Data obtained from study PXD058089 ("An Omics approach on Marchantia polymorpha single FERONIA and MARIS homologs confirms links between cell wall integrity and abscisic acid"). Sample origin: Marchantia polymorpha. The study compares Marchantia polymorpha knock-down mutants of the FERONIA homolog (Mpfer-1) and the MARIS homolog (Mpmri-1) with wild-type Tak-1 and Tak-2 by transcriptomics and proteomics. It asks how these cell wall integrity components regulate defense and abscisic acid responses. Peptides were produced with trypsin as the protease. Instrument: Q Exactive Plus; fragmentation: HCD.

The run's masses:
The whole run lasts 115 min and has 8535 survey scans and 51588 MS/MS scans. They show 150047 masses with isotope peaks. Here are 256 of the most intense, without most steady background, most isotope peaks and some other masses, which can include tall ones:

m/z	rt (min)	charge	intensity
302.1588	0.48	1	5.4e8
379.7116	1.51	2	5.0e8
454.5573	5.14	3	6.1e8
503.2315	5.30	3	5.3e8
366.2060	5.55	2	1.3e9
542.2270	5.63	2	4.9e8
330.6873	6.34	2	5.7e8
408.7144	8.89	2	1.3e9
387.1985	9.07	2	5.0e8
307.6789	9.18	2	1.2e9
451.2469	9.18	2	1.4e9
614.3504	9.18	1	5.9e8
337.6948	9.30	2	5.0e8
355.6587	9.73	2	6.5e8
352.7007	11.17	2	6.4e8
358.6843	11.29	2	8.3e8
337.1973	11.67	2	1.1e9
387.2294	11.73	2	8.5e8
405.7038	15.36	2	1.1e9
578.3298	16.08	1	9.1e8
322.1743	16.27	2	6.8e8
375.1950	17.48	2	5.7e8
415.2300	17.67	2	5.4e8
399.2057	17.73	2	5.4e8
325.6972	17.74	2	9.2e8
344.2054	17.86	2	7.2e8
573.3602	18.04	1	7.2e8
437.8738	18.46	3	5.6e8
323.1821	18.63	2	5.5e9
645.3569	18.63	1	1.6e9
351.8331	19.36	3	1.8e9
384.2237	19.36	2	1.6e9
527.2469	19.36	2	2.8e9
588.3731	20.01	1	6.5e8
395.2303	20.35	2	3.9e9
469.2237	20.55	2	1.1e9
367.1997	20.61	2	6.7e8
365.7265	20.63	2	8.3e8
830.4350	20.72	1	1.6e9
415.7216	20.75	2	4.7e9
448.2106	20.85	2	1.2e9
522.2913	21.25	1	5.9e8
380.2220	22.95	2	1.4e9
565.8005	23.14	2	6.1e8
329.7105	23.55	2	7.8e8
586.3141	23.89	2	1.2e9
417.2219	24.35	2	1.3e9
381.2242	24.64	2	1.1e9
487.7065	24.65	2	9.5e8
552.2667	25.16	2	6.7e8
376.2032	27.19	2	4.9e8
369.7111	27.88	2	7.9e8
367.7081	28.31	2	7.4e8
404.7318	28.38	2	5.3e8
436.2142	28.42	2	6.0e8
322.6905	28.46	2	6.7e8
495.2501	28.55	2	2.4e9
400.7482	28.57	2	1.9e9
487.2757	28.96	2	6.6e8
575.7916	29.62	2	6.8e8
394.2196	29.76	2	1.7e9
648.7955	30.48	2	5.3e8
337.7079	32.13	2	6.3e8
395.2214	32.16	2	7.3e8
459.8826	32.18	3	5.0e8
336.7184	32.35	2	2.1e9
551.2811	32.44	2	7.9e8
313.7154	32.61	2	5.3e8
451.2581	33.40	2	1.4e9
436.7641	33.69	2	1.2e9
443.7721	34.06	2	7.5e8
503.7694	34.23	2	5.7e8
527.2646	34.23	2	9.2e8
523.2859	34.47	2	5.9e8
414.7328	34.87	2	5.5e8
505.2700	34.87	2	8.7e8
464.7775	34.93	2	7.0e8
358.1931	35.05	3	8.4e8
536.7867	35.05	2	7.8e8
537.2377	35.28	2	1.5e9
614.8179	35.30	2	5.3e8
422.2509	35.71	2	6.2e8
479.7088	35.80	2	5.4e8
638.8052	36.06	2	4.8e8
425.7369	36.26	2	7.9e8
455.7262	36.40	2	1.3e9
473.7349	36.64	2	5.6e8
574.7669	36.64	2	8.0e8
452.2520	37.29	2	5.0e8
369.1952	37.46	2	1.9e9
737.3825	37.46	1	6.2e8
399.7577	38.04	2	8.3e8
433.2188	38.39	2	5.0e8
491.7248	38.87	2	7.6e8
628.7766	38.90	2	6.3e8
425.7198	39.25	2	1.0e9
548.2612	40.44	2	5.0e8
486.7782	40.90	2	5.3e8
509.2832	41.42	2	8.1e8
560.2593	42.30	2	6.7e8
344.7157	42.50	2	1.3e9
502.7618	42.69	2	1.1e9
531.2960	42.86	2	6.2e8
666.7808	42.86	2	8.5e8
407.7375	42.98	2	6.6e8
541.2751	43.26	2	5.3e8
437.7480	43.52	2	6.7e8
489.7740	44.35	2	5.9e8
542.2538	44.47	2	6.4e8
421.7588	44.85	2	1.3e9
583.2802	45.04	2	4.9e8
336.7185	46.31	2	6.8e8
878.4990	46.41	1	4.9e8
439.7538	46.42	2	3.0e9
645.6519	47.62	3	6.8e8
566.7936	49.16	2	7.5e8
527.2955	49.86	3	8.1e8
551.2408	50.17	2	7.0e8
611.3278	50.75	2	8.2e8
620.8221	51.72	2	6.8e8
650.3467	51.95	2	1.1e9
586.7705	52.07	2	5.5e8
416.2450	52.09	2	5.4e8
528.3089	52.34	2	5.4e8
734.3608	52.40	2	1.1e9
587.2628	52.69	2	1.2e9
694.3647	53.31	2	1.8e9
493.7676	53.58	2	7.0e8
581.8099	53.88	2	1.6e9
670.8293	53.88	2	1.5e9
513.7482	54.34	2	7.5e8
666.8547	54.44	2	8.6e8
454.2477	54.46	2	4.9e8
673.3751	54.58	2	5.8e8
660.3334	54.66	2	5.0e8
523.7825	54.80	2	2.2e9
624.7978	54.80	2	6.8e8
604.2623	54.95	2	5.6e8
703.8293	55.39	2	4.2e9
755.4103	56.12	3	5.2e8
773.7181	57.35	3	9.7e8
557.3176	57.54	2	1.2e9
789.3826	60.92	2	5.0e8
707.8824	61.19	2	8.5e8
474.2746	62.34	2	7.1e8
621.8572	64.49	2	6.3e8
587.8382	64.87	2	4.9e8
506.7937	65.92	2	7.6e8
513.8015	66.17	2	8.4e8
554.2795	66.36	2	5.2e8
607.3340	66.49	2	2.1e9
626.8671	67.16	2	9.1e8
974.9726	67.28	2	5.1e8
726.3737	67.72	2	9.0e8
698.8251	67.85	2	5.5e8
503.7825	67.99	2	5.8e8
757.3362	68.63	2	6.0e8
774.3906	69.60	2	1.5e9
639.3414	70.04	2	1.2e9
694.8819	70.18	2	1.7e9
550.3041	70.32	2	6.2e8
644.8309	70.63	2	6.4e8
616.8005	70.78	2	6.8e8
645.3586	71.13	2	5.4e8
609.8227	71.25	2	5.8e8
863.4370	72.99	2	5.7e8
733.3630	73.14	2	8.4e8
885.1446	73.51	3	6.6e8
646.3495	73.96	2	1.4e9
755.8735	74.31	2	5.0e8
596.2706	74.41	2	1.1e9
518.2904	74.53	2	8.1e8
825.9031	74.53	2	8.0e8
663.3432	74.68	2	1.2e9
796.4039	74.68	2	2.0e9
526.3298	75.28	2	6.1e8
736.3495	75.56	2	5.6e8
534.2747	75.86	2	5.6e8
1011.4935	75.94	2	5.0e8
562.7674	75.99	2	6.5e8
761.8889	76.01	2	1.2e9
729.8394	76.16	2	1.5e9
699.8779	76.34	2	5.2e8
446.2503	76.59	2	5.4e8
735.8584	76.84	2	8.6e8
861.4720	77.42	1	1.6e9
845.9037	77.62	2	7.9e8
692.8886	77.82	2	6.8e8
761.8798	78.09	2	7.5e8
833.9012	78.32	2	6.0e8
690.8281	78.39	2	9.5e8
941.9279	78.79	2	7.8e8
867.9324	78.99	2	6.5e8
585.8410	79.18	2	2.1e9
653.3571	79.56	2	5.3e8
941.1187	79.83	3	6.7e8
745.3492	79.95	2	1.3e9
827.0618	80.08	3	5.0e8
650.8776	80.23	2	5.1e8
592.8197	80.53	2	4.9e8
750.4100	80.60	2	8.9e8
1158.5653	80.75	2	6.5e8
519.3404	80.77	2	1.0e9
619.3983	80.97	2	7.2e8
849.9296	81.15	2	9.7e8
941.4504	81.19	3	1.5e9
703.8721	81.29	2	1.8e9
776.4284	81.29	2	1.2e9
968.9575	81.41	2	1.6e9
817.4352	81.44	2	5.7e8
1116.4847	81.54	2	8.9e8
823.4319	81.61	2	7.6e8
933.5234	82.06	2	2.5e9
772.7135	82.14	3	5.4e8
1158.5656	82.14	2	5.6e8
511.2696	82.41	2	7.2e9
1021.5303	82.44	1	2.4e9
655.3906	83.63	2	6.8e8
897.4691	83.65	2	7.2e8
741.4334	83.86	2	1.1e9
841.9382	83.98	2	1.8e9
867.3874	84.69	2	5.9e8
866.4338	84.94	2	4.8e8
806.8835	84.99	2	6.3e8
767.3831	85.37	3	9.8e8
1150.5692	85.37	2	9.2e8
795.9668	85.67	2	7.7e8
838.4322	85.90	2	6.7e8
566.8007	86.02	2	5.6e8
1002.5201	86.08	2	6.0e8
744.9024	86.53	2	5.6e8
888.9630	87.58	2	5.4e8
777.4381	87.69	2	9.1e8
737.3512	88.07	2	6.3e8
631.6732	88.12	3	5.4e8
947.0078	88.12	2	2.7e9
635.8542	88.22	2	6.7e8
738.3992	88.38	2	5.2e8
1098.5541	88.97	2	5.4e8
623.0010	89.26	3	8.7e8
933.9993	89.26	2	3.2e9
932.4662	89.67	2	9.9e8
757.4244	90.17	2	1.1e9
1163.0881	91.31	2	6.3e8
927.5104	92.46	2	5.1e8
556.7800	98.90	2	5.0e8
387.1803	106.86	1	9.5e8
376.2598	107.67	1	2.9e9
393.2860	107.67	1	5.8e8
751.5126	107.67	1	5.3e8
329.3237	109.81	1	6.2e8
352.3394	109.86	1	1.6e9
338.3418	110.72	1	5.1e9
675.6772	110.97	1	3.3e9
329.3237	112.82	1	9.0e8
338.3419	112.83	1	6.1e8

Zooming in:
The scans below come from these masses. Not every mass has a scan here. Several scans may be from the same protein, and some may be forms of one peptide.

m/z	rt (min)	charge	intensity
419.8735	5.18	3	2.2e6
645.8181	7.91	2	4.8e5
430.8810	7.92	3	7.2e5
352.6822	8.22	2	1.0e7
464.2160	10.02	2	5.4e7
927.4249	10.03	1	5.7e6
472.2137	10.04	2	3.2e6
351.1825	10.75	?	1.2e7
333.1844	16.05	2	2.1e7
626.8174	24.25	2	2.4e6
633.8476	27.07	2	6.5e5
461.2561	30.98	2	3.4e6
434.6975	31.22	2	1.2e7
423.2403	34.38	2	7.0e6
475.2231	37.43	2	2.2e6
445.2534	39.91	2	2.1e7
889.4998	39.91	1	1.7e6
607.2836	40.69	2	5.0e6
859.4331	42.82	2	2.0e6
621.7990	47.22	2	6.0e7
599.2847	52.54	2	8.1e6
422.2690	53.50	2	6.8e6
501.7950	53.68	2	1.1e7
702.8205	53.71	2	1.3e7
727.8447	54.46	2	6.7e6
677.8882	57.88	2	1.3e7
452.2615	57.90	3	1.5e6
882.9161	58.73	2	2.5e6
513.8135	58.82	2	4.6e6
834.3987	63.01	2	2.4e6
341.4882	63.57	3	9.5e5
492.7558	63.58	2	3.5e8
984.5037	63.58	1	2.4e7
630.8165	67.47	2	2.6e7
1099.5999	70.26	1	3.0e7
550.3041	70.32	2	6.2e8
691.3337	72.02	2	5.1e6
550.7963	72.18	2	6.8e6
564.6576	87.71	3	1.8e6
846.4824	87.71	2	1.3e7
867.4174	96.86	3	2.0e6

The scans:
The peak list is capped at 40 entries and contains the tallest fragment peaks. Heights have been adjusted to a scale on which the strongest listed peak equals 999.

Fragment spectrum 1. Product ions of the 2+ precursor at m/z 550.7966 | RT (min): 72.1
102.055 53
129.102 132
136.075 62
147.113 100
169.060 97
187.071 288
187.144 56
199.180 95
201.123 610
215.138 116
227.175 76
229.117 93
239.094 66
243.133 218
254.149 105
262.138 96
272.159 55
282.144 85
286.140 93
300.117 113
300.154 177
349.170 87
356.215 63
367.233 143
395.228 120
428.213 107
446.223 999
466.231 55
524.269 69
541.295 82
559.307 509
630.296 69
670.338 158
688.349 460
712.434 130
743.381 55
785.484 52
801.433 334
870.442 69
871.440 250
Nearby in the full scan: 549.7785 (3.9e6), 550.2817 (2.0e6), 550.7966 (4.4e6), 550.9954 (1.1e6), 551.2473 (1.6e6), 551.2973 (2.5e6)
Best hit: EGLLQ[Deamidated]LPSDK 0.99
Marked peaks: 147.11 y1+; 262.14 y2+; 349.17 y3+; 446.22 y4+; 559.31 y5+; 688.35 y6+; 801.43 y7+; 187.07 b2+; 300.15 b3+; 129.10 y1-H2O+; 428.21 y4-H2O+; 541.30 y5-H2O+; 670.34 y6-H2O+; 169.06 b2-H2O+; 282.14 b3-H2O+; 395.23 b4-H2O+; 524.27 b5-H2O+; 102.06 a1+; 272.16 a3+; 199.18 int. LL-CO; 215.14 int. LQ[Deamidated]-CO; 227.18 int. LL; 243.13 int. LQ[Deamidated]; 300.12 int. PSD; 356.22 int. LLQ[Deamidated]

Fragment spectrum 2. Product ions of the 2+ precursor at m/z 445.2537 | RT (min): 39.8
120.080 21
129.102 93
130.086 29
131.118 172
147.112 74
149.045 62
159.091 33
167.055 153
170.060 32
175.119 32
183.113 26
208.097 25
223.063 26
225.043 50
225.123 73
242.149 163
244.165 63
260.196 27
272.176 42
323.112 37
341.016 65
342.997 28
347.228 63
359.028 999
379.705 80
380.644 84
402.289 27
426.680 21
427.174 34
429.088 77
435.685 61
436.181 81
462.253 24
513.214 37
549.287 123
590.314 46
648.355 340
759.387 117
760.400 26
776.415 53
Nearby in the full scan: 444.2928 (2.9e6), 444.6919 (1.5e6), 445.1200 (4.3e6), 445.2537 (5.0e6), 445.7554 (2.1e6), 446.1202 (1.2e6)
Best hit: LQVSDSLK 0.99
Marked peaks: 147.11 y1+; 260.20 y2+; 347.23 y3+; 462.25 y4+; 549.29 y5+; 648.36 y6+; 776.42 y7+; 242.15 b2+; 129.10 y1-H2O+; 130.09 y1-NH3+; 759.39 y7-NH3+; 379.71 y7-H2O++; 225.12 b2-NH3+

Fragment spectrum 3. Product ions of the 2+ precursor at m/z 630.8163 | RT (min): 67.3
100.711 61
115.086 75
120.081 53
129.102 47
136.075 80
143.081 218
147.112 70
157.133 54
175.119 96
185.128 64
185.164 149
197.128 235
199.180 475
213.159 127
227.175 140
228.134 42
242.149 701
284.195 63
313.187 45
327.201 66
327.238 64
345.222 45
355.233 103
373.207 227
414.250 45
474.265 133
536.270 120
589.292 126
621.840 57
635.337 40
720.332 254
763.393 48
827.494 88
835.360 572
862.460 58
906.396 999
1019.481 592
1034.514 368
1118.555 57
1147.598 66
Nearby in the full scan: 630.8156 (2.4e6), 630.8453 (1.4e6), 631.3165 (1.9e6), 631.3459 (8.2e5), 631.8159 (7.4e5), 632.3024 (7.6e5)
Best hit: AAVLADMDEVAR 0.99
Marked peaks: 175.12 y1+; 345.22 y3+; 474.27 y4+; 589.29 y5+; 720.33 y6+; 835.36 y7+; 906.40 y8+; 1019.48 y9+; 1118.56 y10+; 143.08 b2+; 242.15 b3+; 355.23 b4+; 115.09 a2+; 327.24 a4+; 157.13 int. LA-CO; 185.13 int. LA; 185.16 int. VL-CO; 213.16 int. VL
Probably co-isolated: LLGDVQVYPEK, charge 2, m/z 630.84; its peaks: 147.11 y1+; 227.18 b2+; 284.20 b3+; 373.21 y3+; 536.27 y4+; 635.34 y5+; 763.39 y6+; 862.46 y7+; 1034.51 y9+; 1147.60 y10+

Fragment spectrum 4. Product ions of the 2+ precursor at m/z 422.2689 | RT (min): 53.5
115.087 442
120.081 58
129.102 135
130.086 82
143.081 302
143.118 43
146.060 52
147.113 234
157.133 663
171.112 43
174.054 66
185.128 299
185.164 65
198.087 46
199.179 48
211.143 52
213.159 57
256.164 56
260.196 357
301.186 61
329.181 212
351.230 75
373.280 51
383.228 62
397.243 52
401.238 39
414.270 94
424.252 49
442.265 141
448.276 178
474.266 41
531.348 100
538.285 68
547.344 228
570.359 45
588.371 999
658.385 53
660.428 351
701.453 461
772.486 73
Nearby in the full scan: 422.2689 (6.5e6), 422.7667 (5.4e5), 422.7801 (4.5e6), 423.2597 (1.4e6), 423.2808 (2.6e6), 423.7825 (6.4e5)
Best hit: AAIGSALLK 0.99
Marked peaks: 147.11 y1+; 260.20 y2+; 373.28 y3+; 531.35 y5+; 588.37 y6+; 701.45 y7+; 351.23 y7++; 772.49 y8+; 143.08 b2+; 256.16 b3+; 129.10 y1-H2O+; 130.09 y1-NH3+; 570.36 y6-H2O+; 115.09 a2+; 143.12 int. IG-CO; 157.13 int. AI-CO; 171.11 int. IG; 185.13 int. AI; 329.18 int. AIGS

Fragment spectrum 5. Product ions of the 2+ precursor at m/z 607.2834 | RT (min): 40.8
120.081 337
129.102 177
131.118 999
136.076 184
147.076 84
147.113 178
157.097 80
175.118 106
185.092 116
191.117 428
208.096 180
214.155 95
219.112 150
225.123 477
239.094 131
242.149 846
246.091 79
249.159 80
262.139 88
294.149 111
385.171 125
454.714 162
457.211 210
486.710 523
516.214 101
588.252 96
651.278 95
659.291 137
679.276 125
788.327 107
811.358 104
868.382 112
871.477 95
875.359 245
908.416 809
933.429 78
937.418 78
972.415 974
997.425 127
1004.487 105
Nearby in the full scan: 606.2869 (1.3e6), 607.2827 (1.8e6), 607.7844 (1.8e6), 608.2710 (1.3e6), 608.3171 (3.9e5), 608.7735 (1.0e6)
Best hit: LQPSEAMYM[Oxidation]K 0.99
Marked peaks: 147.11 y1+; 294.15 y2+; 457.21 y3+; 588.25 y4+; 659.29 y5+; 788.33 y6+; 875.36 y7+; 972.42 y8+; 486.71 y8++; 242.15 b2+; 129.10 y1-H2O+; 908.42 y8-CH4SO+; 454.71 y8-CH4SO++; 225.12 b2-NH3+; 214.16 a2+; 157.10 int. PS-CO; 185.09 int. PS; 385.17 int. PSEA; 516.21 int. PSEAM; 679.28 int. PSEAMY; 136.08 Imm-Y

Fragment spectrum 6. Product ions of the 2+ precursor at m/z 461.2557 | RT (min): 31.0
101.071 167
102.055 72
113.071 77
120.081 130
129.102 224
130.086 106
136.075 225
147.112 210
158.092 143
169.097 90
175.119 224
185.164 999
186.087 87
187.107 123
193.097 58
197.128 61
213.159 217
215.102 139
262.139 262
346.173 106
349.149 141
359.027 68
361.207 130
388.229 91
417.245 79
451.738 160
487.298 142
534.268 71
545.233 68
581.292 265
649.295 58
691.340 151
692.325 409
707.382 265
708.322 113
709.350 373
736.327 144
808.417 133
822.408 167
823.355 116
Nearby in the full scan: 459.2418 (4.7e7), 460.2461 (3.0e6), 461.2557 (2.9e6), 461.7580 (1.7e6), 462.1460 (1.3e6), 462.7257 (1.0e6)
Best hit: LVQGYVDK 0.99
Marked peaks: 147.11 y1+; 262.14 y2+; 361.21 y3+; 581.29 y5+; 709.35 y6+; 808.42 y7+; 213.16 b2+; 129.10 y1-H2O+; 130.09 y1-NH3+; 691.34 y6-H2O+; 692.33 y6-NH3+; 346.17 y6-H2O++; 185.16 a2+; 158.09 int. QG-CO; 186.09 int. QG; 187.11 int. VD-CO; 215.10 int. VD; 349.15 int. QGY; 101.07 Imm-Q; 136.08 Imm-Y

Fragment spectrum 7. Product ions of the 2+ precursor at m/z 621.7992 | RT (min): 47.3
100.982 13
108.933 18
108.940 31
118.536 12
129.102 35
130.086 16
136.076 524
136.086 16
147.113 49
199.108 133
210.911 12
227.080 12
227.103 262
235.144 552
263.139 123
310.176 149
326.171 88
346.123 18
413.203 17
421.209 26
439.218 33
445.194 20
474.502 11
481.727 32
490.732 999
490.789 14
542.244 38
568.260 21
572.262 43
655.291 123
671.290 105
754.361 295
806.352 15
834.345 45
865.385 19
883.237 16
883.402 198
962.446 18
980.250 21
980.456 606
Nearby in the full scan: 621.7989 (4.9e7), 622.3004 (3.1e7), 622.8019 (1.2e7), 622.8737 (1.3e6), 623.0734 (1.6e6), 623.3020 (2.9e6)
Best hit: VYPEVSEEYK 0.99
Marked peaks: 147.11 y1+; 310.18 y2+; 439.22 y3+; 568.26 y4+; 655.29 y5+; 754.36 y6+; 883.40 y7+; 980.46 y8+; 490.73 y8++; 572.26 y9++; 263.14 b2+; 129.10 y1-H2O+; 130.09 y1-NH3+; 421.21 y3-H2O+; 865.39 y7-H2O+; 962.45 y8-H2O+; 481.73 y8-H2O++; 235.14 a2+; 199.11 int. PE-CO; 227.10 int. PE; 326.17 int. PEV; 346.12 int. SEE; 413.20 int. PEVS; 445.19 int. EVSE; 542.24 int. PEVSE; 671.29 int. PEVSEE; 136.08 Imm-Y

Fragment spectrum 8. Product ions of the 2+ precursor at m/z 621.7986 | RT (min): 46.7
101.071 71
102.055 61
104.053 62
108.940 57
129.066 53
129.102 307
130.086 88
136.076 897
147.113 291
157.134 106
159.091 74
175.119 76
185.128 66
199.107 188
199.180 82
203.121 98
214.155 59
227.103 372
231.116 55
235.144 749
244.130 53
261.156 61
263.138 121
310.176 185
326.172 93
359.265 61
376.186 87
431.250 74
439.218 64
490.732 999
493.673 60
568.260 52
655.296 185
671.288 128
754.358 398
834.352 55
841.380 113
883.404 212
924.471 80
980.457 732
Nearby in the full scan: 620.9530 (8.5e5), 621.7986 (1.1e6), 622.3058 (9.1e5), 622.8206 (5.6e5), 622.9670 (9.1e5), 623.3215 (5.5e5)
Same precursor as scan 7. Shared peaks include scan 7's y2+, y3+, y4+, y5+, y6+, y7+, y8+ and y8++.
Best hit: VYPEVSEEYK 0.99
Marked peaks: 147.11 y1+; 310.18 y2+; 439.22 y3+; 568.26 y4+; 655.30 y5+; 754.36 y6+; 883.40 y7+; 980.46 y8+; 490.73 y8++; 263.14 b2+; 129.10 y1-H2O+; 130.09 y1-NH3+; 235.14 a2+; 199.11 int. PE-CO; 227.10 int. PE; 326.17 int. PEV; 671.29 int. PEVSEE; 102.06 Imm-E; 136.08 Imm-Y

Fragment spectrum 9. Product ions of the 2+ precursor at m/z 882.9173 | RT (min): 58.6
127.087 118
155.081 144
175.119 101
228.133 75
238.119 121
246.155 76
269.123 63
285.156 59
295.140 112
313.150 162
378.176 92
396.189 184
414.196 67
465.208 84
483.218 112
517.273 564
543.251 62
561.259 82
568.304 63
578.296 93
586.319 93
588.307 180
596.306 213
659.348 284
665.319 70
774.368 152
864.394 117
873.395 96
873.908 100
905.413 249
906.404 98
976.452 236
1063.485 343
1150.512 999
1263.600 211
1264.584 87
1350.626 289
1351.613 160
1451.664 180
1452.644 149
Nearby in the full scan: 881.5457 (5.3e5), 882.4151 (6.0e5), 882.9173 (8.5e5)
Best hit: GPGTTSISSAMDAAPSSAR at M+1 0.99
Marked peaks: 175.12 y1+; 246.16 y2+; 517.27 y5+; 588.31 y6+; 659.35 y7+; 774.37 y8+; 905.41 y9+; 976.45 y10+; 1063.49 y11+; 1150.51 y12+; 1263.60 y13+; 1350.63 y14+; 1451.66 y15+; 155.08 b2+; 313.15 b4+; 414.20 b5+; 295.14 b4-H2O+; 396.19 b5-H2O+; 483.22 b6-H2O+; 596.31 b7-H2O+; 127.09 a2+; 285.16 a4+; 873.91 prec-NH3++

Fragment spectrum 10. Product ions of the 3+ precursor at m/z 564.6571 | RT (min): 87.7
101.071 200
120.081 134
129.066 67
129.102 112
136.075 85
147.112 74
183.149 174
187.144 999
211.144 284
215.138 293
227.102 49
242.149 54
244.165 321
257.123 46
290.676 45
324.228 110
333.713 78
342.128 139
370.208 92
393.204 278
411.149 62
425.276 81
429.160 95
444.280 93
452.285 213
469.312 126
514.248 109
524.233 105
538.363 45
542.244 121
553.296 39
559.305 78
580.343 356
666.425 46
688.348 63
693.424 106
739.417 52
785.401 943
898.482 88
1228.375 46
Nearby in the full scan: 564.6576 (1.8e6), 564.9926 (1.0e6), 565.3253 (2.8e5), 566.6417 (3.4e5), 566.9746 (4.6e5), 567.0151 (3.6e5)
Best hit: TLPLLQQLPEDSLPK 0.99
Marked peaks: 147.11 y1+; 244.17 y2+; 444.28 y4+; 559.31 y5+; 688.35 y6+; 785.40 y7+; 393.20 y7++; 898.48 y8+; 739.42 y13++; 215.14 b2+; 425.28 b4+; 538.36 b5+; 129.10 y1-H2O+; 187.14 a2+; 183.15 int. LP-CO; 211.14 int. LP; 227.10 int. PE; 242.15 int. LQ; 257.12 int. QQ; 324.23 int. LPL; 342.13 int. PED; 370.21 int. LQQ; 429.16 int. PEDS; 452.29 int. PLLQ; 542.24 int. PEDSL; 580.34 int. PLLQQ; 693.42 int. PLLQQL; 101.07 Imm-Q

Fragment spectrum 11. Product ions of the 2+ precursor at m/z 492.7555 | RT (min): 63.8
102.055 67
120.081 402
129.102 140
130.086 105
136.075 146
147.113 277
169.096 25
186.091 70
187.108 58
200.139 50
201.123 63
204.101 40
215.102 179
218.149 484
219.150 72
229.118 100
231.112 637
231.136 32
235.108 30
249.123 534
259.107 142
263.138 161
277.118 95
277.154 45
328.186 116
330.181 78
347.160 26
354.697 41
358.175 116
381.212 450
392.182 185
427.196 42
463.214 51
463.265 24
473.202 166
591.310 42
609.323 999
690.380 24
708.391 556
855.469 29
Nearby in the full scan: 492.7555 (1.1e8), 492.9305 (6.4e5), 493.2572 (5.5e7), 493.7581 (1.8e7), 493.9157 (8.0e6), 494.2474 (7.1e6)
Best hit: EFVDLYAK 0.99
Marked peaks: 147.11 y1+; 218.15 y2+; 381.21 y3+; 609.32 y5+; 708.39 y6+; 354.70 y6++; 277.12 b2+; 129.10 y1-H2O+; 130.09 y1-NH3+; 200.14 y2-H2O+; 201.12 y2-NH3+; 591.31 y5-H2O+; 690.38 y6-H2O+; 259.11 b2-H2O+; 358.18 b3-H2O+; 473.20 b4-H2O+; 102.06 a1+; 249.12 a2+; 187.11 int. VD-CO; 215.10 int. VD; 229.12 int. DL; 235.11 int. YA; 277.15 int. LY; 328.19 int. VDL; 392.18 int. DLY; 463.21 int. DLYA; 120.08 Imm-F; 136.08 Imm-Y

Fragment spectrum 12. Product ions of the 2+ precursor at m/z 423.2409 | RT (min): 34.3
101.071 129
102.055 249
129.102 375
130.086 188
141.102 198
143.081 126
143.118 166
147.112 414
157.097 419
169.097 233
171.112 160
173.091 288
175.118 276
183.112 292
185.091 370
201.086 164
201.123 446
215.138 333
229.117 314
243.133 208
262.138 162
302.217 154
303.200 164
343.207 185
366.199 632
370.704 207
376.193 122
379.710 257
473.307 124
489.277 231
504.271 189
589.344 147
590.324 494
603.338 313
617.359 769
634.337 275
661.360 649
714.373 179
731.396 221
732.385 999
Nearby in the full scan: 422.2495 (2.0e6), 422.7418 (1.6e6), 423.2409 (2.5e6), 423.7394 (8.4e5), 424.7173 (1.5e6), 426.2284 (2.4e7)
Best hit: LDGSGLGVK 0.99
Marked peaks: 147.11 y1+; 303.20 y3+; 473.31 y5+; 617.36 y7+; 732.39 y8+; 229.12 b2+; 129.10 y1-H2O+; 130.09 y1-NH3+; 714.37 y8-H2O+; 201.12 a2+

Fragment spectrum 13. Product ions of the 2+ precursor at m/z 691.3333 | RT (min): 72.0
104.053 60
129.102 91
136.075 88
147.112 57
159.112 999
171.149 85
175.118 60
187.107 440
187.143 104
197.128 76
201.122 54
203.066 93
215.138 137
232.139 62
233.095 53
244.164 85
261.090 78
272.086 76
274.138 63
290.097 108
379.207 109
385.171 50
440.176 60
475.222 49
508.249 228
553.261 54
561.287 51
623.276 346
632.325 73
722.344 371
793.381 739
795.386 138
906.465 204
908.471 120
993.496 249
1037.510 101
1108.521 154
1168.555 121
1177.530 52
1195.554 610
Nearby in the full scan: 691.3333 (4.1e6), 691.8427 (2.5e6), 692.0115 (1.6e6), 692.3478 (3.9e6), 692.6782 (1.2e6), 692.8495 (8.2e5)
Best hit: SVSDSLAVDEFGR 0.99
Marked peaks: 175.12 y1+; 232.14 y2+; 379.21 y3+; 508.25 y4+; 623.28 y5+; 722.34 y6+; 793.38 y7+; 906.47 y8+; 993.50 y9+; 1108.52 y10+; 1195.55 y11+; 187.11 b2+; 274.14 b3+; 159.11 a2+; 201.12 int. SL; 203.07 int. SD; 272.09 int. SDS-H2O; 290.10 int. SDS

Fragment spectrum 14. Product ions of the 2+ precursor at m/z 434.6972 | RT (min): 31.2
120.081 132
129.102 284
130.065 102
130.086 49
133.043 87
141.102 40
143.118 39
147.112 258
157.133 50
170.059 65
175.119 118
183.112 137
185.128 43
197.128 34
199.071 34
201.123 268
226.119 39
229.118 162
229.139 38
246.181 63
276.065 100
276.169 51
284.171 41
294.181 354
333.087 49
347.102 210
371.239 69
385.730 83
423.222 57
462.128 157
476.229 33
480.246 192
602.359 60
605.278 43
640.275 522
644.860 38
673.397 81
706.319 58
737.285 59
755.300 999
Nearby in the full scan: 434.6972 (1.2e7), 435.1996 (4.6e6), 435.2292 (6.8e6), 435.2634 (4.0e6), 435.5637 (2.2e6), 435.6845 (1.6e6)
Best hit: IDC[Carbamidomethyl]GEFK 0.99
Marked peaks: 147.11 y1+; 294.18 y2+; 423.22 y3+; 480.25 y4+; 640.28 y5+; 755.30 y6+; 229.12 b2+; 129.10 y1-H2O+; 130.09 y1-NH3+; 276.17 y2-H2O+; 737.29 y6-H2O+; 201.12 a2+; 276.07 int. DC[Carbamidomethyl]; 333.09 int. DC[Carbamidomethyl]G; 347.10 int. C[Carbamidomethyl]GE; 462.13 int. DC[Carbamidomethyl]GE; 120.08 Imm-F; 133.04 Imm-C(cam)

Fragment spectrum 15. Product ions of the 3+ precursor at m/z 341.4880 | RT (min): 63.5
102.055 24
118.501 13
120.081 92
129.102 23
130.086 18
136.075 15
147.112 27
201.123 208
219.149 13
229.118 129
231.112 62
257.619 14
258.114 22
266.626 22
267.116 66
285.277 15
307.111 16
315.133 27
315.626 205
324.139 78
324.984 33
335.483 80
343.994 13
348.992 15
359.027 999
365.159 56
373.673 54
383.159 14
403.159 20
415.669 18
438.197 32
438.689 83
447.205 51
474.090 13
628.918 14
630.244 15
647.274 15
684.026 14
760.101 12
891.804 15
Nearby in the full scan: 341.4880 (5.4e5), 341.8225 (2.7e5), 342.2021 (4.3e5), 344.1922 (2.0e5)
Against scan 11, the neutral mass is about 37.95 Da heavier. Shared peaks include that scan's y1+. Moved by the same mass, divided by the ion's charge: that scan's y5+ to 647.27, y6++ to 373.67.
Best hit: EFVDLYAK, carrying a calcium ion in place of two protons (+37.947 Da) at an undetermined site 0.90
Marked peaks: 147.11 y1+; 647.27 y5+; 324.14 y5++; 373.67 y6++; 447.21 y7++; 129.10 y1-H2O+; 130.09 y1-NH3+; 201.12 y2-NH3+; 630.24 y5-NH3+; 315.13 y5-H2O++; 315.63 y5-NH3++; 365.16 y6-NH3++; 438.20 y7-H2O++; 438.69 y7-NH3++; 102.06 a1+; 335.48 prec-H2O+++; 120.08 Imm-F; 136.08 Imm-Y

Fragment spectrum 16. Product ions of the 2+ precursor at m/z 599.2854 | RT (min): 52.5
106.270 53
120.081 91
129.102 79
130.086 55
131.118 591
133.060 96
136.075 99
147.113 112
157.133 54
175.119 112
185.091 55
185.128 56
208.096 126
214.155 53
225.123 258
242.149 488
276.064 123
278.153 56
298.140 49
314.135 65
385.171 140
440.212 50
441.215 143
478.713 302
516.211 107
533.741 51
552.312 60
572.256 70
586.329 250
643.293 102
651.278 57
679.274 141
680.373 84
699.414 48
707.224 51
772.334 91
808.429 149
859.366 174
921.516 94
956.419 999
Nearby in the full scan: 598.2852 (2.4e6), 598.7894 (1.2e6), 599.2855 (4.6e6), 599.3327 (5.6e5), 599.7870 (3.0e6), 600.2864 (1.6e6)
Relative to scan 5, this peptide measures about 16.00 Da lighter. Recurring here: that scan's b2+ and y1+. Shifted by that mass: that scan's y2+ to 278.15, y3+ to 441.22, y4+ to 572.26, y5+ to 643.29, y6+ to 772.33.
Best hit: LQPSEAMYMK 0.99
Marked peaks: 147.11 y1+; 278.15 y2+; 441.22 y3+; 572.26 y4+; 643.29 y5+; 772.33 y6+; 859.37 y7+; 956.42 y8+; 478.71 y8++; 242.15 b2+; 129.10 y1-H2O+; 130.09 y1-NH3+; 533.74 y9-H2O++; 225.12 b2-NH3+; 214.16 a2+; 185.09 int. PS; 314.14 int. PSE; 385.17 int. PSEA; 516.21 int. PSEAM; 679.27 int. PSEAMY; 136.08 Imm-Y

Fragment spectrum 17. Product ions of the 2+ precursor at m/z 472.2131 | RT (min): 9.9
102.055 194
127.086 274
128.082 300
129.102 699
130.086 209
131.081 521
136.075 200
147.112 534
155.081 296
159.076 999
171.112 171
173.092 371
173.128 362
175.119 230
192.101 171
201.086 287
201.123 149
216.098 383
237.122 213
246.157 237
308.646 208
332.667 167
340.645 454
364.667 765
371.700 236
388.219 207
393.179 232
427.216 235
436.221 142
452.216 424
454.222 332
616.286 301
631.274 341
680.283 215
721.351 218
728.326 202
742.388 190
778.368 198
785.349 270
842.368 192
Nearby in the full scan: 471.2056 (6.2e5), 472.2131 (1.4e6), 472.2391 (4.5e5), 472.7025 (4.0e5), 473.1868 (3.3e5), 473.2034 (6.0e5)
Best hit: TGGP[Oxidation]YGTM[Oxidation]K 0.50
Marked peaks: 147.11 y1+; 452.22 y4+; 728.33 y6+; 364.67 y6++; 785.35 y7+; 393.18 y7++; 842.37 y8+; 159.08 b2+; 216.10 b3+; 129.10 y1-H2O+; 130.09 y1-NH3+; 388.22 y4-CH4SO+; 332.67 y6-CH4SO++; 721.35 y7-CH4SO+; 778.37 y8-CH4SO+; 131.08 a2+; 136.08 Imm-Y

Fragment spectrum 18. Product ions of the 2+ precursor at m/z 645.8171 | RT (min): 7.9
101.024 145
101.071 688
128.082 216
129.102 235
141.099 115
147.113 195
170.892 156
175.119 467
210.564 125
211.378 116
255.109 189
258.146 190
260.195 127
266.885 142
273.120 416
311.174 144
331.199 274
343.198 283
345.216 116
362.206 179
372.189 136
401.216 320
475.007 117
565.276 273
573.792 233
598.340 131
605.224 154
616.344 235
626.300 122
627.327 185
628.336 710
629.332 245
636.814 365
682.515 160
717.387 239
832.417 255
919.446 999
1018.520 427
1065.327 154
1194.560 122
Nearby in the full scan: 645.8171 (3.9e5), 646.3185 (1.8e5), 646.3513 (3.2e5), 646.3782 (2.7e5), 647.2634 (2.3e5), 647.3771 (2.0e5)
Best hit: GSQVSDTSKPER 0.99
Marked peaks: 175.12 y1+; 401.22 y3+; 616.34 y5+; 717.39 y6+; 832.42 y7+; 919.45 y8+; 1018.52 y9+; 573.79 y10++; 273.12 b3+; 372.19 b4+; 598.34 y5-H2O+; 565.28 y10-NH3++; 255.11 b3-H2O+; 636.81 prec-H2O++; 101.07 Imm-Q

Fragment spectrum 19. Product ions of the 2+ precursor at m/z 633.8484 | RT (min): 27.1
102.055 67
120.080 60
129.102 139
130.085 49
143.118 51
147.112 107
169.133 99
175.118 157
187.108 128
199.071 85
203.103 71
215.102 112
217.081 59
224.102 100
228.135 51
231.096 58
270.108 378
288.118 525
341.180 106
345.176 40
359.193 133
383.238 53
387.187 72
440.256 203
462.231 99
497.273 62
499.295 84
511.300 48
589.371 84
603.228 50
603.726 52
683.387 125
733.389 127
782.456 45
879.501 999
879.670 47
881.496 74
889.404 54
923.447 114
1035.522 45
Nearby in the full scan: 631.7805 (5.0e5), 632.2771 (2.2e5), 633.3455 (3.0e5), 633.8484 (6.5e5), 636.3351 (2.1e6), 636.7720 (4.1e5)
Best hit: ESAVPVTAQHVK at M+1 0.99
Marked peaks: 147.11 y1+; 383.24 y3+; 511.30 y4+; 683.39 y6+; 782.46 y7+; 879.50 y8+; 440.26 y8++; 217.08 b2+; 288.12 b3+; 387.19 b4+; 129.10 y1-H2O+; 130.09 y1-NH3+; 199.07 b2-H2O+; 270.11 b3-H2O+; 102.06 a1+; 359.19 a4+; 497.27 int. PVTAQ

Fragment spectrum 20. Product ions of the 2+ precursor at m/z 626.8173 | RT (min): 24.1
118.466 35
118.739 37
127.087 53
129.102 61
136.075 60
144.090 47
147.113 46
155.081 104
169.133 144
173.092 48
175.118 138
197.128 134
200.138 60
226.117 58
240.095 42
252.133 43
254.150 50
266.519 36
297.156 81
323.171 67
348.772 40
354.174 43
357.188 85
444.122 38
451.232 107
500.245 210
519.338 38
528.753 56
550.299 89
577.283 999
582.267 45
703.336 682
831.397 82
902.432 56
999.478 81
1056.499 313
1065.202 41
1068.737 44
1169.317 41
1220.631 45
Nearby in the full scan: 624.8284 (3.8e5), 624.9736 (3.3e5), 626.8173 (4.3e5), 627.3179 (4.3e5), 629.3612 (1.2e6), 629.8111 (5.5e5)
Best hit: VPGPAQPSSQER 0.99
Marked peaks: 175.12 y1+; 703.34 y6+; 831.40 y7+; 902.43 y8+; 999.48 y9+; 500.25 y9++; 1056.50 y10+; 528.75 y10++; 577.28 y11++; 197.13 b2+; 254.15 b3+; 550.30 b6+; 169.13 a2+; 127.09 int. PG-CO; 155.08 int. PG; 226.12 int. QP; 252.13 int. PGP; 297.16 int. PAQ; 323.17 int. PGPA; 354.17 int. GPAQ; 451.23 int. PGPAQ

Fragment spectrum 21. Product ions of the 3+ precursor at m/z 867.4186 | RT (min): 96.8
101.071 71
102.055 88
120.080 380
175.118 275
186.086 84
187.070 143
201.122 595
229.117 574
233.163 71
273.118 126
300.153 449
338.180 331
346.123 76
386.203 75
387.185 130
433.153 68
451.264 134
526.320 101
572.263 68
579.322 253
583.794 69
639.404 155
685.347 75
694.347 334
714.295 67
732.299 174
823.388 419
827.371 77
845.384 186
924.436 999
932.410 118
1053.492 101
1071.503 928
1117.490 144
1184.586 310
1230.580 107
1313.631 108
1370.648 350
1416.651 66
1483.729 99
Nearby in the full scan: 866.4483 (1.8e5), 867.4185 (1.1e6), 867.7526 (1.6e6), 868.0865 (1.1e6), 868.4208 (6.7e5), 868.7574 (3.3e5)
Best hit: DLASSEELSGQLGELFTEDQLYR 0.99
Marked peaks: 175.12 y1+; 338.18 y2+; 451.26 y3+; 579.32 y4+; 694.35 y5+; 823.39 y6+; 924.44 y7+; 1071.50 y8+; 1184.59 y9+; 1313.63 y10+; 1370.65 y11+; 1483.73 y12+; 229.12 b2+; 300.15 b3+; 387.19 b4+; 732.30 b7+; 845.38 b8+; 932.41 b9+; 1117.49 b11+; 1230.58 b12+; 1416.65 b14+; 1053.49 y8-H2O+; 583.79 y9-H2O++; 714.30 b7-H2O+; 827.37 b8-H2O+; 201.12 a2+; 186.09 int. GQ; 187.07 int. GE; 273.12 int. SGQ; 346.12 int. SEE; 386.20 int. LSGQ; 433.15 int. SSEE; 101.07 Imm-Q; 102.06 Imm-E; 120.08 Imm-F

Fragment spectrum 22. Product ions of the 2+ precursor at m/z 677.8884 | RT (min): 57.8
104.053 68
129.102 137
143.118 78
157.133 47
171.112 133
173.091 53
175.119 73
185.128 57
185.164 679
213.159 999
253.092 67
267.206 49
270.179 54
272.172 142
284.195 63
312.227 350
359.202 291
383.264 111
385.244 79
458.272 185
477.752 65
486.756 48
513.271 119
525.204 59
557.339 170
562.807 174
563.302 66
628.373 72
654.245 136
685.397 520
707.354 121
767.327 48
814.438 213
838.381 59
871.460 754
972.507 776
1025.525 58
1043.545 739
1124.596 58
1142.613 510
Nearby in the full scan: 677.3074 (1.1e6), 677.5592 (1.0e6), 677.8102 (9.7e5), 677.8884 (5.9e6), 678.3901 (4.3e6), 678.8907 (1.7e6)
Best hit: LVVATGEGAVVSPR 0.99
Marked peaks: 175.12 y1+; 272.17 y2+; 359.20 y3+; 458.27 y4+; 557.34 y5+; 628.37 y6+; 685.40 y7+; 814.44 y8+; 871.46 y9+; 972.51 y10+; 486.76 y10++; 1043.55 y11+; 1142.61 y12+; 213.16 b2+; 312.23 b3+; 383.26 b4+; 477.75 y10-H2O++; 1025.53 y11-H2O+; 513.27 y11-H2O++; 1124.60 y12-H2O+; 562.81 y12-H2O++; 563.30 y12-NH3++; 185.16 a2+; 143.12 int. VA-CO; 171.11 int. VA; 173.09 int. AT; 270.18 int. VVA

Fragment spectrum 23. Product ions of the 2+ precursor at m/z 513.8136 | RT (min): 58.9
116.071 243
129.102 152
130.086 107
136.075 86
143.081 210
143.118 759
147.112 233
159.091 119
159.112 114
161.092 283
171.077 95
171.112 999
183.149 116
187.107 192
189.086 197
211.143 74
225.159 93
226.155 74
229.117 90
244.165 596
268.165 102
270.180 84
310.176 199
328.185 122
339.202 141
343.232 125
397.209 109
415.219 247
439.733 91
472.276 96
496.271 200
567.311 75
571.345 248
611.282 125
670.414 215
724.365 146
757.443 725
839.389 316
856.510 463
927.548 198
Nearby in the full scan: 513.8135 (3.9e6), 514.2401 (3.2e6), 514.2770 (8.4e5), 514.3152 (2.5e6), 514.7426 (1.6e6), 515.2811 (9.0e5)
Best hit: VAVSVVEVPK 0.99
Marked peaks: 147.11 y1+; 244.17 y2+; 343.23 y3+; 472.28 y4+; 571.35 y5+; 670.41 y6+; 757.44 y7+; 856.51 y8+; 927.55 y9+; 171.11 b2+; 270.18 b3+; 129.10 y1-H2O+; 130.09 y1-NH3+; 226.16 y2-H2O+; 339.20 b4-H2O+; 143.12 a2+; 159.11 int. VS-CO; 187.11 int. VS; 229.12 int. VE; 310.18 int. VVE-H2O; 328.19 int. VVE; 415.22 int. SVVE

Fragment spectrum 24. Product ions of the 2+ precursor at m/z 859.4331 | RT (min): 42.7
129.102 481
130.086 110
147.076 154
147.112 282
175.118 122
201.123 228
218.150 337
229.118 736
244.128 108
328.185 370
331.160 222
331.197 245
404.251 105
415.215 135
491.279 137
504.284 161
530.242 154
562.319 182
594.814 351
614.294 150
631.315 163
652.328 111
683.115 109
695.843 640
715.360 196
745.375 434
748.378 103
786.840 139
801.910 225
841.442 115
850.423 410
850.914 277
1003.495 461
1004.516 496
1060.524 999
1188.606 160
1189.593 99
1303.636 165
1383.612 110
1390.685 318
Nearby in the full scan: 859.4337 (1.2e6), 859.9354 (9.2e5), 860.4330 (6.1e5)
Best hit: DLVSDKGPGTGEASSVAK 0.99
Marked peaks: 147.11 y1+; 218.15 y2+; 404.25 y4+; 491.28 y5+; 562.32 y6+; 748.38 y8+; 1003.50 y11+; 1060.52 y12+; 1188.61 y13+; 594.81 y13++; 1303.64 y14+; 652.33 y14++; 1390.69 y15+; 695.84 y15++; 745.38 y16++; 801.91 y17++; 229.12 b2+; 328.19 b3+; 415.22 b4+; 530.24 b5+; 715.36 b7+; 614.29 b13++; 129.10 y1-H2O+; 130.09 y1-NH3+; 1383.61 b15-H2O+; 201.12 a2+; 850.42 prec-H2O++; 850.91 prec-NH3++; 244.13 int. DK; 331.16 int. SDK

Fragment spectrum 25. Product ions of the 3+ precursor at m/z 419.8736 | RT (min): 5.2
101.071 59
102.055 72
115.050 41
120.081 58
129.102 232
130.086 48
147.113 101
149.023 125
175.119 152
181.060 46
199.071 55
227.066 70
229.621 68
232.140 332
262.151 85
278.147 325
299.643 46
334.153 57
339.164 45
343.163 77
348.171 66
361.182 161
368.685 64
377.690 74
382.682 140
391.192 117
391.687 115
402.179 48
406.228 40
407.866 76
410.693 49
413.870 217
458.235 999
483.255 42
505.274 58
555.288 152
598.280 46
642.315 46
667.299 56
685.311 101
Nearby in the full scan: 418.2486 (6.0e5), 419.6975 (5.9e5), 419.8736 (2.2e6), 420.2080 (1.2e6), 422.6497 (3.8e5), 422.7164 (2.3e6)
Best hit: EDKKDSPPEGR 0.99
Marked peaks: 175.12 y1+; 232.14 y2+; 361.18 y3+; 458.24 y4+; 229.62 y4++; 555.29 y5+; 278.15 y5++; 642.32 y6+; 227.07 b2-H2O+; 483.26 b4-H2O+; 598.28 b5-H2O+; 299.64 b5-H2O++; 685.31 b6-H2O+; 343.16 b6-H2O++; 391.69 b7-H2O++; 102.06 a1+; 413.87 prec-H2O+++

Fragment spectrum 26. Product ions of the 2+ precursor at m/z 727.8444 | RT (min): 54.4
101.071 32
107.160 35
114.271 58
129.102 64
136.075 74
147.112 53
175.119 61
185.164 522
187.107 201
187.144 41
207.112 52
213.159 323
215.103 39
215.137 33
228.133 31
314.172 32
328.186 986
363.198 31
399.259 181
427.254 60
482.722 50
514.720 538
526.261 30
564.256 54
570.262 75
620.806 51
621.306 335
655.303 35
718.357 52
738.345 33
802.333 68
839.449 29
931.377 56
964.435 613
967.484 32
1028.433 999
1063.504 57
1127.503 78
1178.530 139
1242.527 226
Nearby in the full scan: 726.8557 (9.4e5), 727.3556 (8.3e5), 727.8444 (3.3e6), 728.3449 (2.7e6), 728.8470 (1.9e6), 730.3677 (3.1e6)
Best hit: LVDVPEM[Oxidation]EYTSR 0.99
Marked peaks: 175.12 y1+; 363.20 y3+; 526.26 y4+; 655.30 y5+; 802.33 y6+; 931.38 y7+; 1028.43 y8+; 514.72 y8++; 1127.50 y9+; 564.26 y9++; 1242.53 y10+; 213.16 b2+; 328.19 b3+; 427.25 b4+; 738.35 y6-CH4SO+; 964.44 y8-CH4SO+; 482.72 y8-CH4SO++; 1063.50 y9-CH4SO+; 1178.53 y10-CH4SO+; 185.16 a2+; 399.26 a4+; 187.11 int. VD-CO; 215.10 int. VD; 314.17 int. VDV; 136.08 Imm-Y

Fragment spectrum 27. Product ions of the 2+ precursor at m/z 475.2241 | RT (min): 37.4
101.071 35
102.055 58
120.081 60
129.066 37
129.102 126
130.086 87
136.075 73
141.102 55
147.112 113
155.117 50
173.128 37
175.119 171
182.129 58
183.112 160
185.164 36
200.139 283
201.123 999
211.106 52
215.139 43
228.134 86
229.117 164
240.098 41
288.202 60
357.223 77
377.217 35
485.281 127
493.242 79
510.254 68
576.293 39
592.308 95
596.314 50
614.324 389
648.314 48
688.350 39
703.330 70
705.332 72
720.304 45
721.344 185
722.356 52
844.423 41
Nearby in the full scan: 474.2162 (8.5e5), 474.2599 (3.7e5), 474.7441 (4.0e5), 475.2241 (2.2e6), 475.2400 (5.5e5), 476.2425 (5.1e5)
Best hit: not identified

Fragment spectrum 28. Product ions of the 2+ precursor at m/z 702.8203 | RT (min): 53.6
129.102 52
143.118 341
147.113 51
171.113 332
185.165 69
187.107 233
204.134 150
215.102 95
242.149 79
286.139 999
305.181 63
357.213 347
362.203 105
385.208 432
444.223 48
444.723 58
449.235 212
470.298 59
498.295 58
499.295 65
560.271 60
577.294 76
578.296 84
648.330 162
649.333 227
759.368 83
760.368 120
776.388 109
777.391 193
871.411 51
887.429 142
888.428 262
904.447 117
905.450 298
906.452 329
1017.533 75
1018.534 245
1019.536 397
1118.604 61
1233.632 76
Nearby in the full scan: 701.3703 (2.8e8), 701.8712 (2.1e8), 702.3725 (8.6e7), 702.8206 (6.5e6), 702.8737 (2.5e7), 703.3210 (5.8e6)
Best hit: not identified
Seems to contain ions of: GLDVIQQAQSGTGK, charge 2, m/z 701.37; its peaks: 147.11 y1+; 171.11 b2+; 204.13 y2+; 286.14 b3+; 305.18 y3+; 362.20 y4+; 385.21 b4+; 449.24 y5+; 498.30 b5+; 577.29 y6+; 648.33 y7+; 776.39 y8+; 904.45 y9+; 1017.53 y10+

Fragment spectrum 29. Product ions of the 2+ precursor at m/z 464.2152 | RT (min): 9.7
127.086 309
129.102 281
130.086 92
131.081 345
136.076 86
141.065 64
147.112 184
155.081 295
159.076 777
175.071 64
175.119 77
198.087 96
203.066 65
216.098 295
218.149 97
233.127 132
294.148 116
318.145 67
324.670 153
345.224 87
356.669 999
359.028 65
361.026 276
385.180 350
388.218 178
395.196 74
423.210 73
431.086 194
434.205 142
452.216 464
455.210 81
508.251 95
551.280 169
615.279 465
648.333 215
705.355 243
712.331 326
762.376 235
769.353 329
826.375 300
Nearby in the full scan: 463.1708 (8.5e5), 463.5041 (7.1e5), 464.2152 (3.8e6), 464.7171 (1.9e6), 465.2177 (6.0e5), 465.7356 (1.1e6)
Best hit: TGGPYGTM[Oxidation]K 0.99
Marked peaks: 147.11 y1+; 294.15 y2+; 395.20 y3+; 452.22 y4+; 615.28 y5+; 712.33 y6+; 356.67 y6++; 769.35 y7+; 385.18 y7++; 826.38 y8+; 159.08 b2+; 216.10 b3+; 129.10 y1-H2O+; 130.09 y1-NH3+; 388.22 y4-CH4SO+; 434.21 y4-H2O+; 551.28 y5-CH4SO+; 648.33 y6-CH4SO+; 324.67 y6-CH4SO++; 705.36 y7-CH4SO+; 762.38 y8-CH4SO+; 141.07 b2-H2O+; 198.09 b3-H2O+; 131.08 a2+; 455.21 prec-H2O++; 127.09 int. GP-CO; 155.08 int. GP; 318.15 int. GPY; 136.08 Imm-Y

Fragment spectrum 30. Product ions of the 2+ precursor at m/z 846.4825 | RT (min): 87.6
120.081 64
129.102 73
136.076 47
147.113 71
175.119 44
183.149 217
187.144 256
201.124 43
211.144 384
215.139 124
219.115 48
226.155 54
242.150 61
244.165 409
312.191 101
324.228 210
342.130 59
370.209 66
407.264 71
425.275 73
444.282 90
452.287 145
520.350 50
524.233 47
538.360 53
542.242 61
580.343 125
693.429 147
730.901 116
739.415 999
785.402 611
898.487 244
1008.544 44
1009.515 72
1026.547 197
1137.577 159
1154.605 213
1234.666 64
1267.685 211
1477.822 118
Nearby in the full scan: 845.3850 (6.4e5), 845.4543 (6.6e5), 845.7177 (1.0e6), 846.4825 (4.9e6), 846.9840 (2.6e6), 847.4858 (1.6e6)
Same neutral mass as scan 10, in a different charge state and at about the same time. Shared peaks include scan 10's b4+, b5+, y1+, y2+, y4+, y7+, y8+ and y13++.
Best hit: TLPLLQQLPEDSLPK 0.99
Marked peaks: 147.11 y1+; 244.17 y2+; 444.28 y4+; 785.40 y7+; 898.49 y8+; 1026.55 y9+; 1154.61 y10+; 1267.69 y11+; 1477.82 y13+; 739.42 y13++; 215.14 b2+; 312.19 b3+; 425.28 b4+; 538.36 b5+; 129.10 y1-H2O+; 226.16 y2-H2O+; 1008.54 y9-H2O+; 1009.52 y9-NH3+; 1137.58 y10-NH3+; 730.90 y13-NH3++; 407.26 b4-H2O+; 520.35 b5-H2O+; 187.14 a2+; 183.15 int. LP-CO; 201.12 int. SL; 211.14 int. LP; 242.15 int. LQ; 324.23 int. LPL; 342.13 int. PED; 370.21 int. LQQ; 452.29 int. PLLQ; 542.24 int. PEDSL; 580.34 int. PLLQQ; 693.43 int. PLLQQL

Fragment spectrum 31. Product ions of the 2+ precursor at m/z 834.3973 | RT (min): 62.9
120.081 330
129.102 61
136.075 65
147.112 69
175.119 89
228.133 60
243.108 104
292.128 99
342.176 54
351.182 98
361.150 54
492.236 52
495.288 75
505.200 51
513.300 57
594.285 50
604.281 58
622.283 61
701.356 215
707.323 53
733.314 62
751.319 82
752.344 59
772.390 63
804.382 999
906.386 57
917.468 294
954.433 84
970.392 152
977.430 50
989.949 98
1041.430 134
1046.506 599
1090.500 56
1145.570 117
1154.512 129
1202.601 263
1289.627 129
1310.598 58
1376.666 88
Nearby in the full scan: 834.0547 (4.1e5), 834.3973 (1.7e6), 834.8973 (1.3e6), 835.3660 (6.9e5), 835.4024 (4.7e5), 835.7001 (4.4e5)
Best hit: SGFSSGVELPSQTSER 0.99
Marked peaks: 175.12 y1+; 492.24 y4+; 707.32 y6+; 804.38 y7+; 917.47 y8+; 1046.51 y9+; 1145.57 y10+; 1202.60 y11+; 1289.63 y12+; 1376.67 y13+; 292.13 b3+; 622.28 b7+; 751.32 b8+; 361.15 b4-H2O+; 505.20 b6-H2O+; 604.28 b7-H2O+; 733.31 b8-H2O+; 594.29 a7+; 120.08 Imm-F

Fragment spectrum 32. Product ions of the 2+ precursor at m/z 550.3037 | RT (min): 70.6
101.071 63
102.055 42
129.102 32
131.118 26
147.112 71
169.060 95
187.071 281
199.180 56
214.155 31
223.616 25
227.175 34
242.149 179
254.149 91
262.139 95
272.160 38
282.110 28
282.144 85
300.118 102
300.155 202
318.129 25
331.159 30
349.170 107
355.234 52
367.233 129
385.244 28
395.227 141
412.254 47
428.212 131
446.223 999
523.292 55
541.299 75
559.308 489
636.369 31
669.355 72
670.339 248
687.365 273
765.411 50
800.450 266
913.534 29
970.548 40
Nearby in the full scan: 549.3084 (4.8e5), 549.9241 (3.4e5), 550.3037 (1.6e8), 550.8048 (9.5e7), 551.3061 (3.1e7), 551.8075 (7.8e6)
Compared with scan 1, this peptide measures about 0.99 Da lighter. Recurring here: that scan's b2+, b3+, y1+, y2+, y3+, y4+ and y5+. Shifted by that mass: scan 1's y6+ to 687.37, y7+ to 800.45.
Best hit: EGLLQLPSDK 0.99
Marked peaks: 147.11 y1+; 262.14 y2+; 349.17 y3+; 446.22 y4+; 559.31 y5+; 687.37 y6+; 800.45 y7+; 913.53 y8+; 970.55 y9+; 187.07 b2+; 300.16 b3+; 541.30 b5+; 129.10 y1-H2O+; 331.16 y3-H2O+; 428.21 y4-H2O+; 669.36 y6-H2O+; 670.34 y6-NH3+; 169.06 b2-H2O+; 282.14 b3-H2O+; 395.23 b4-H2O+; 523.29 b5-H2O+; 636.37 b6-H2O+; 102.06 a1+; 272.16 a3+; 199.18 int. LL-CO; 214.16 int. LQ-CO; 227.18 int. LL; 242.15 int. LQ; 282.11 int. PSD-H2O; 300.12 int. PSD; 355.23 int. LLQ; 412.25 int. GLLQ; 101.07 Imm-Q

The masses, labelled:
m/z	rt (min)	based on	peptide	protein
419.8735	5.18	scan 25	EDKKDSPPEGR	L-ascorbate peroxidase (A0A176VJR4)
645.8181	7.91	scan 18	GSQVSDTSKPER	C3H1-type domain-containing protein (A0AAF6ALS9)
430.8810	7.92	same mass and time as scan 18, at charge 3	GSQVSDTSKPER	C3H1-type domain-containing protein (A0AAF6ALS9)
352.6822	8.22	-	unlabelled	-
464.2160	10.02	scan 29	TGGPYGTM[Oxidation]K	L-ascorbate peroxidase (A0A176VJR4)
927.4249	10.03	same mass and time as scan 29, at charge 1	TGGPYGTM[Oxidation]K	L-ascorbate peroxidase (A0A176VJR4)
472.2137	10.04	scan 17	TGGP[Oxidation]YGTM[Oxidation]K (uncertain)	L-ascorbate peroxidase (A0A176VJR4), if the peptide is right
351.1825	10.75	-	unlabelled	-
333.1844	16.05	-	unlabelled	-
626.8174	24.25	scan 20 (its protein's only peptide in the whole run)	VPGPAQPSSQER	3'-5' exonuclease domain-containing protein (A0A176VHS0) (rests on one peptide)
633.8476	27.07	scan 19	ESAVPVTAQHVK at M+1	C3H1-type domain-containing protein (A0AAF6ALS9)
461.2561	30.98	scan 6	LVQGYVDK	C3H1-type domain-containing protein (A0AAF6ALS9)
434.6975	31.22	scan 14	IDC[Carbamidomethyl]GEFK	Glucose-6-phosphate 1-dehydrogenase (A0A176VET3)
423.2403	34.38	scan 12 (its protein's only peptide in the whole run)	LDGSGLGVK	Uncharacterized protein (A0AAF6BE60) (rests on one peptide)
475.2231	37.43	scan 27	unlabelled	-
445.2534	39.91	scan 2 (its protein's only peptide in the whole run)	LQVSDSLK	Mitochondrial import inner membrane translocase subunit (A0A176WJQ3) (rests on one peptide)
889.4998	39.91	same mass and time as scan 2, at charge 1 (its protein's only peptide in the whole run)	LQVSDSLK	Mitochondrial import inner membrane translocase subunit (A0A176WJQ3) (rests on one peptide)
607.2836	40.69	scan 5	LQPSEAMYM[Oxidation]K	Glucose-6-phosphate 1-dehydrogenase (A0A176VET3)
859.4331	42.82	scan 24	DLVSDKGPGTGEASSVAK	C3H1-type domain-containing protein (A0AAF6ALS9)
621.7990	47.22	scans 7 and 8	VYPEVSEEYK	L-ascorbate peroxidase (A0A176VJR4)
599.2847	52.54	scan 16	LQPSEAMYMK	Glucose-6-phosphate 1-dehydrogenase (A0A176VET3)
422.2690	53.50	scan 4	AAIGSALLK	Long-chain-fatty-acid--CoA ligase (A0A176VG60)
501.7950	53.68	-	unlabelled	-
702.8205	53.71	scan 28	unlabelled	-
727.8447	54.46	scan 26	LVDVPEM[Oxidation]EYTSR	Long-chain-fatty-acid--CoA ligase (A0A176VG60)
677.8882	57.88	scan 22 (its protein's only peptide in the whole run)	LVVATGEGAVVSPR	Shikimate kinase (A0A176WCZ6) (rests on one peptide)
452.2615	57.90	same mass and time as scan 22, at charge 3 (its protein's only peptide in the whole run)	LVVATGEGAVVSPR	Shikimate kinase (A0A176WCZ6) (rests on one peptide)
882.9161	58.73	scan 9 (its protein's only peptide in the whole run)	GPGTTSISSAMDAAPSSAR at M+1	Cyclic nucleotide-binding domain-containing protein (A0A176VY60) (rests on one peptide)
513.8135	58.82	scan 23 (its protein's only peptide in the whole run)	VAVSVVEVPK	Hyaluronan/mRNA-binding protein domain-containing protein (A0AAF6BKG1) (rests on one peptide)
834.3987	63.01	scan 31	SGFSSGVELPSQTSER	C3H1-type domain-containing protein (A0AAF6ALS9)
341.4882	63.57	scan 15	EFVDLYAK plus a calcium ion in place of two protons (+37.947 Da), site not determined	L-ascorbate peroxidase (A0A176VJR4)
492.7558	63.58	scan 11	EFVDLYAK	L-ascorbate peroxidase (A0A176VJR4)
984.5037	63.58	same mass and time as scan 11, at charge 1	EFVDLYAK	L-ascorbate peroxidase (A0A176VJR4)
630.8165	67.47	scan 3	AAVLADMDEVAR	Long-chain-fatty-acid--CoA ligase (A0A176VG60)
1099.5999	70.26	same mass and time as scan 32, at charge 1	EGLLQLPSDK	L-ascorbate peroxidase (A0A176VJR4)
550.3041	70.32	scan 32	EGLLQLPSDK	L-ascorbate peroxidase (A0A176VJR4)
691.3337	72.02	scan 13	SVSDSLAVDEFGR	C3H1-type domain-containing protein (A0AAF6ALS9)
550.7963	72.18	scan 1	EGLLQ[Deamidated]LPSDK	L-ascorbate peroxidase (A0A176VJR4)
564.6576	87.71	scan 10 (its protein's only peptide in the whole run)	TLPLLQQLPEDSLPK	Cyclic nucleotide-binding domain-containing protein (A0A176VY60) (rests on one peptide)
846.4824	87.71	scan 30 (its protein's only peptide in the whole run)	TLPLLQQLPEDSLPK	Cyclic nucleotide-binding domain-containing protein (A0A176VY60) (rests on one peptide)
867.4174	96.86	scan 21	DLASSEELSGQLGELFTEDQLYR	Glucose-6-phosphate 1-dehydrogenase (A0A176VET3)

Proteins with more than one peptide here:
- Scans 1, 7, 8, 11, 15, 25, 29 and 32: 5 peptides of L-ascorbate peroxidase (AXG93_17s1060, A0A176VJR4). These scans cover residues 32-41, 81-89, 148-158, 227-236 and 246-253 of its 273 residues. Scan 17 may belong here too.
- Scans 3, 4 and 26: 3 peptides of Long-chain-fatty-acid--CoA ligase (AXG93_960s1340, A0A176VG60). These scans cover residues 129-137, 480-491 and 626-637 of its 726 residues.
- Scans 5, 14, 16 and 21: 3 peptides of Glucose-6-phosphate 1-dehydrogenase (AXG93_4273s1020, A0A176VET3). These scans cover residues 197-219, 405-414 and 483-489 of its 584 residues.
- Scans 6, 13, 18, 19, 24 and 31: 6 peptides of C3H1-type domain-containing protein (Mp_1g05400, A0AAF6ALS9). These scans cover residues 35-50, 135-146, 233-250, 299-311, 555-566 and 1104-1111 of its 1115 residues.
- Scans 9, 10 and 30: 2 peptides of Cyclic nucleotide-binding domain-containing protein (AXG93_4620s1370, A0A176VY60). These scans cover residues 48-66 and 84-98 of its 525 residues.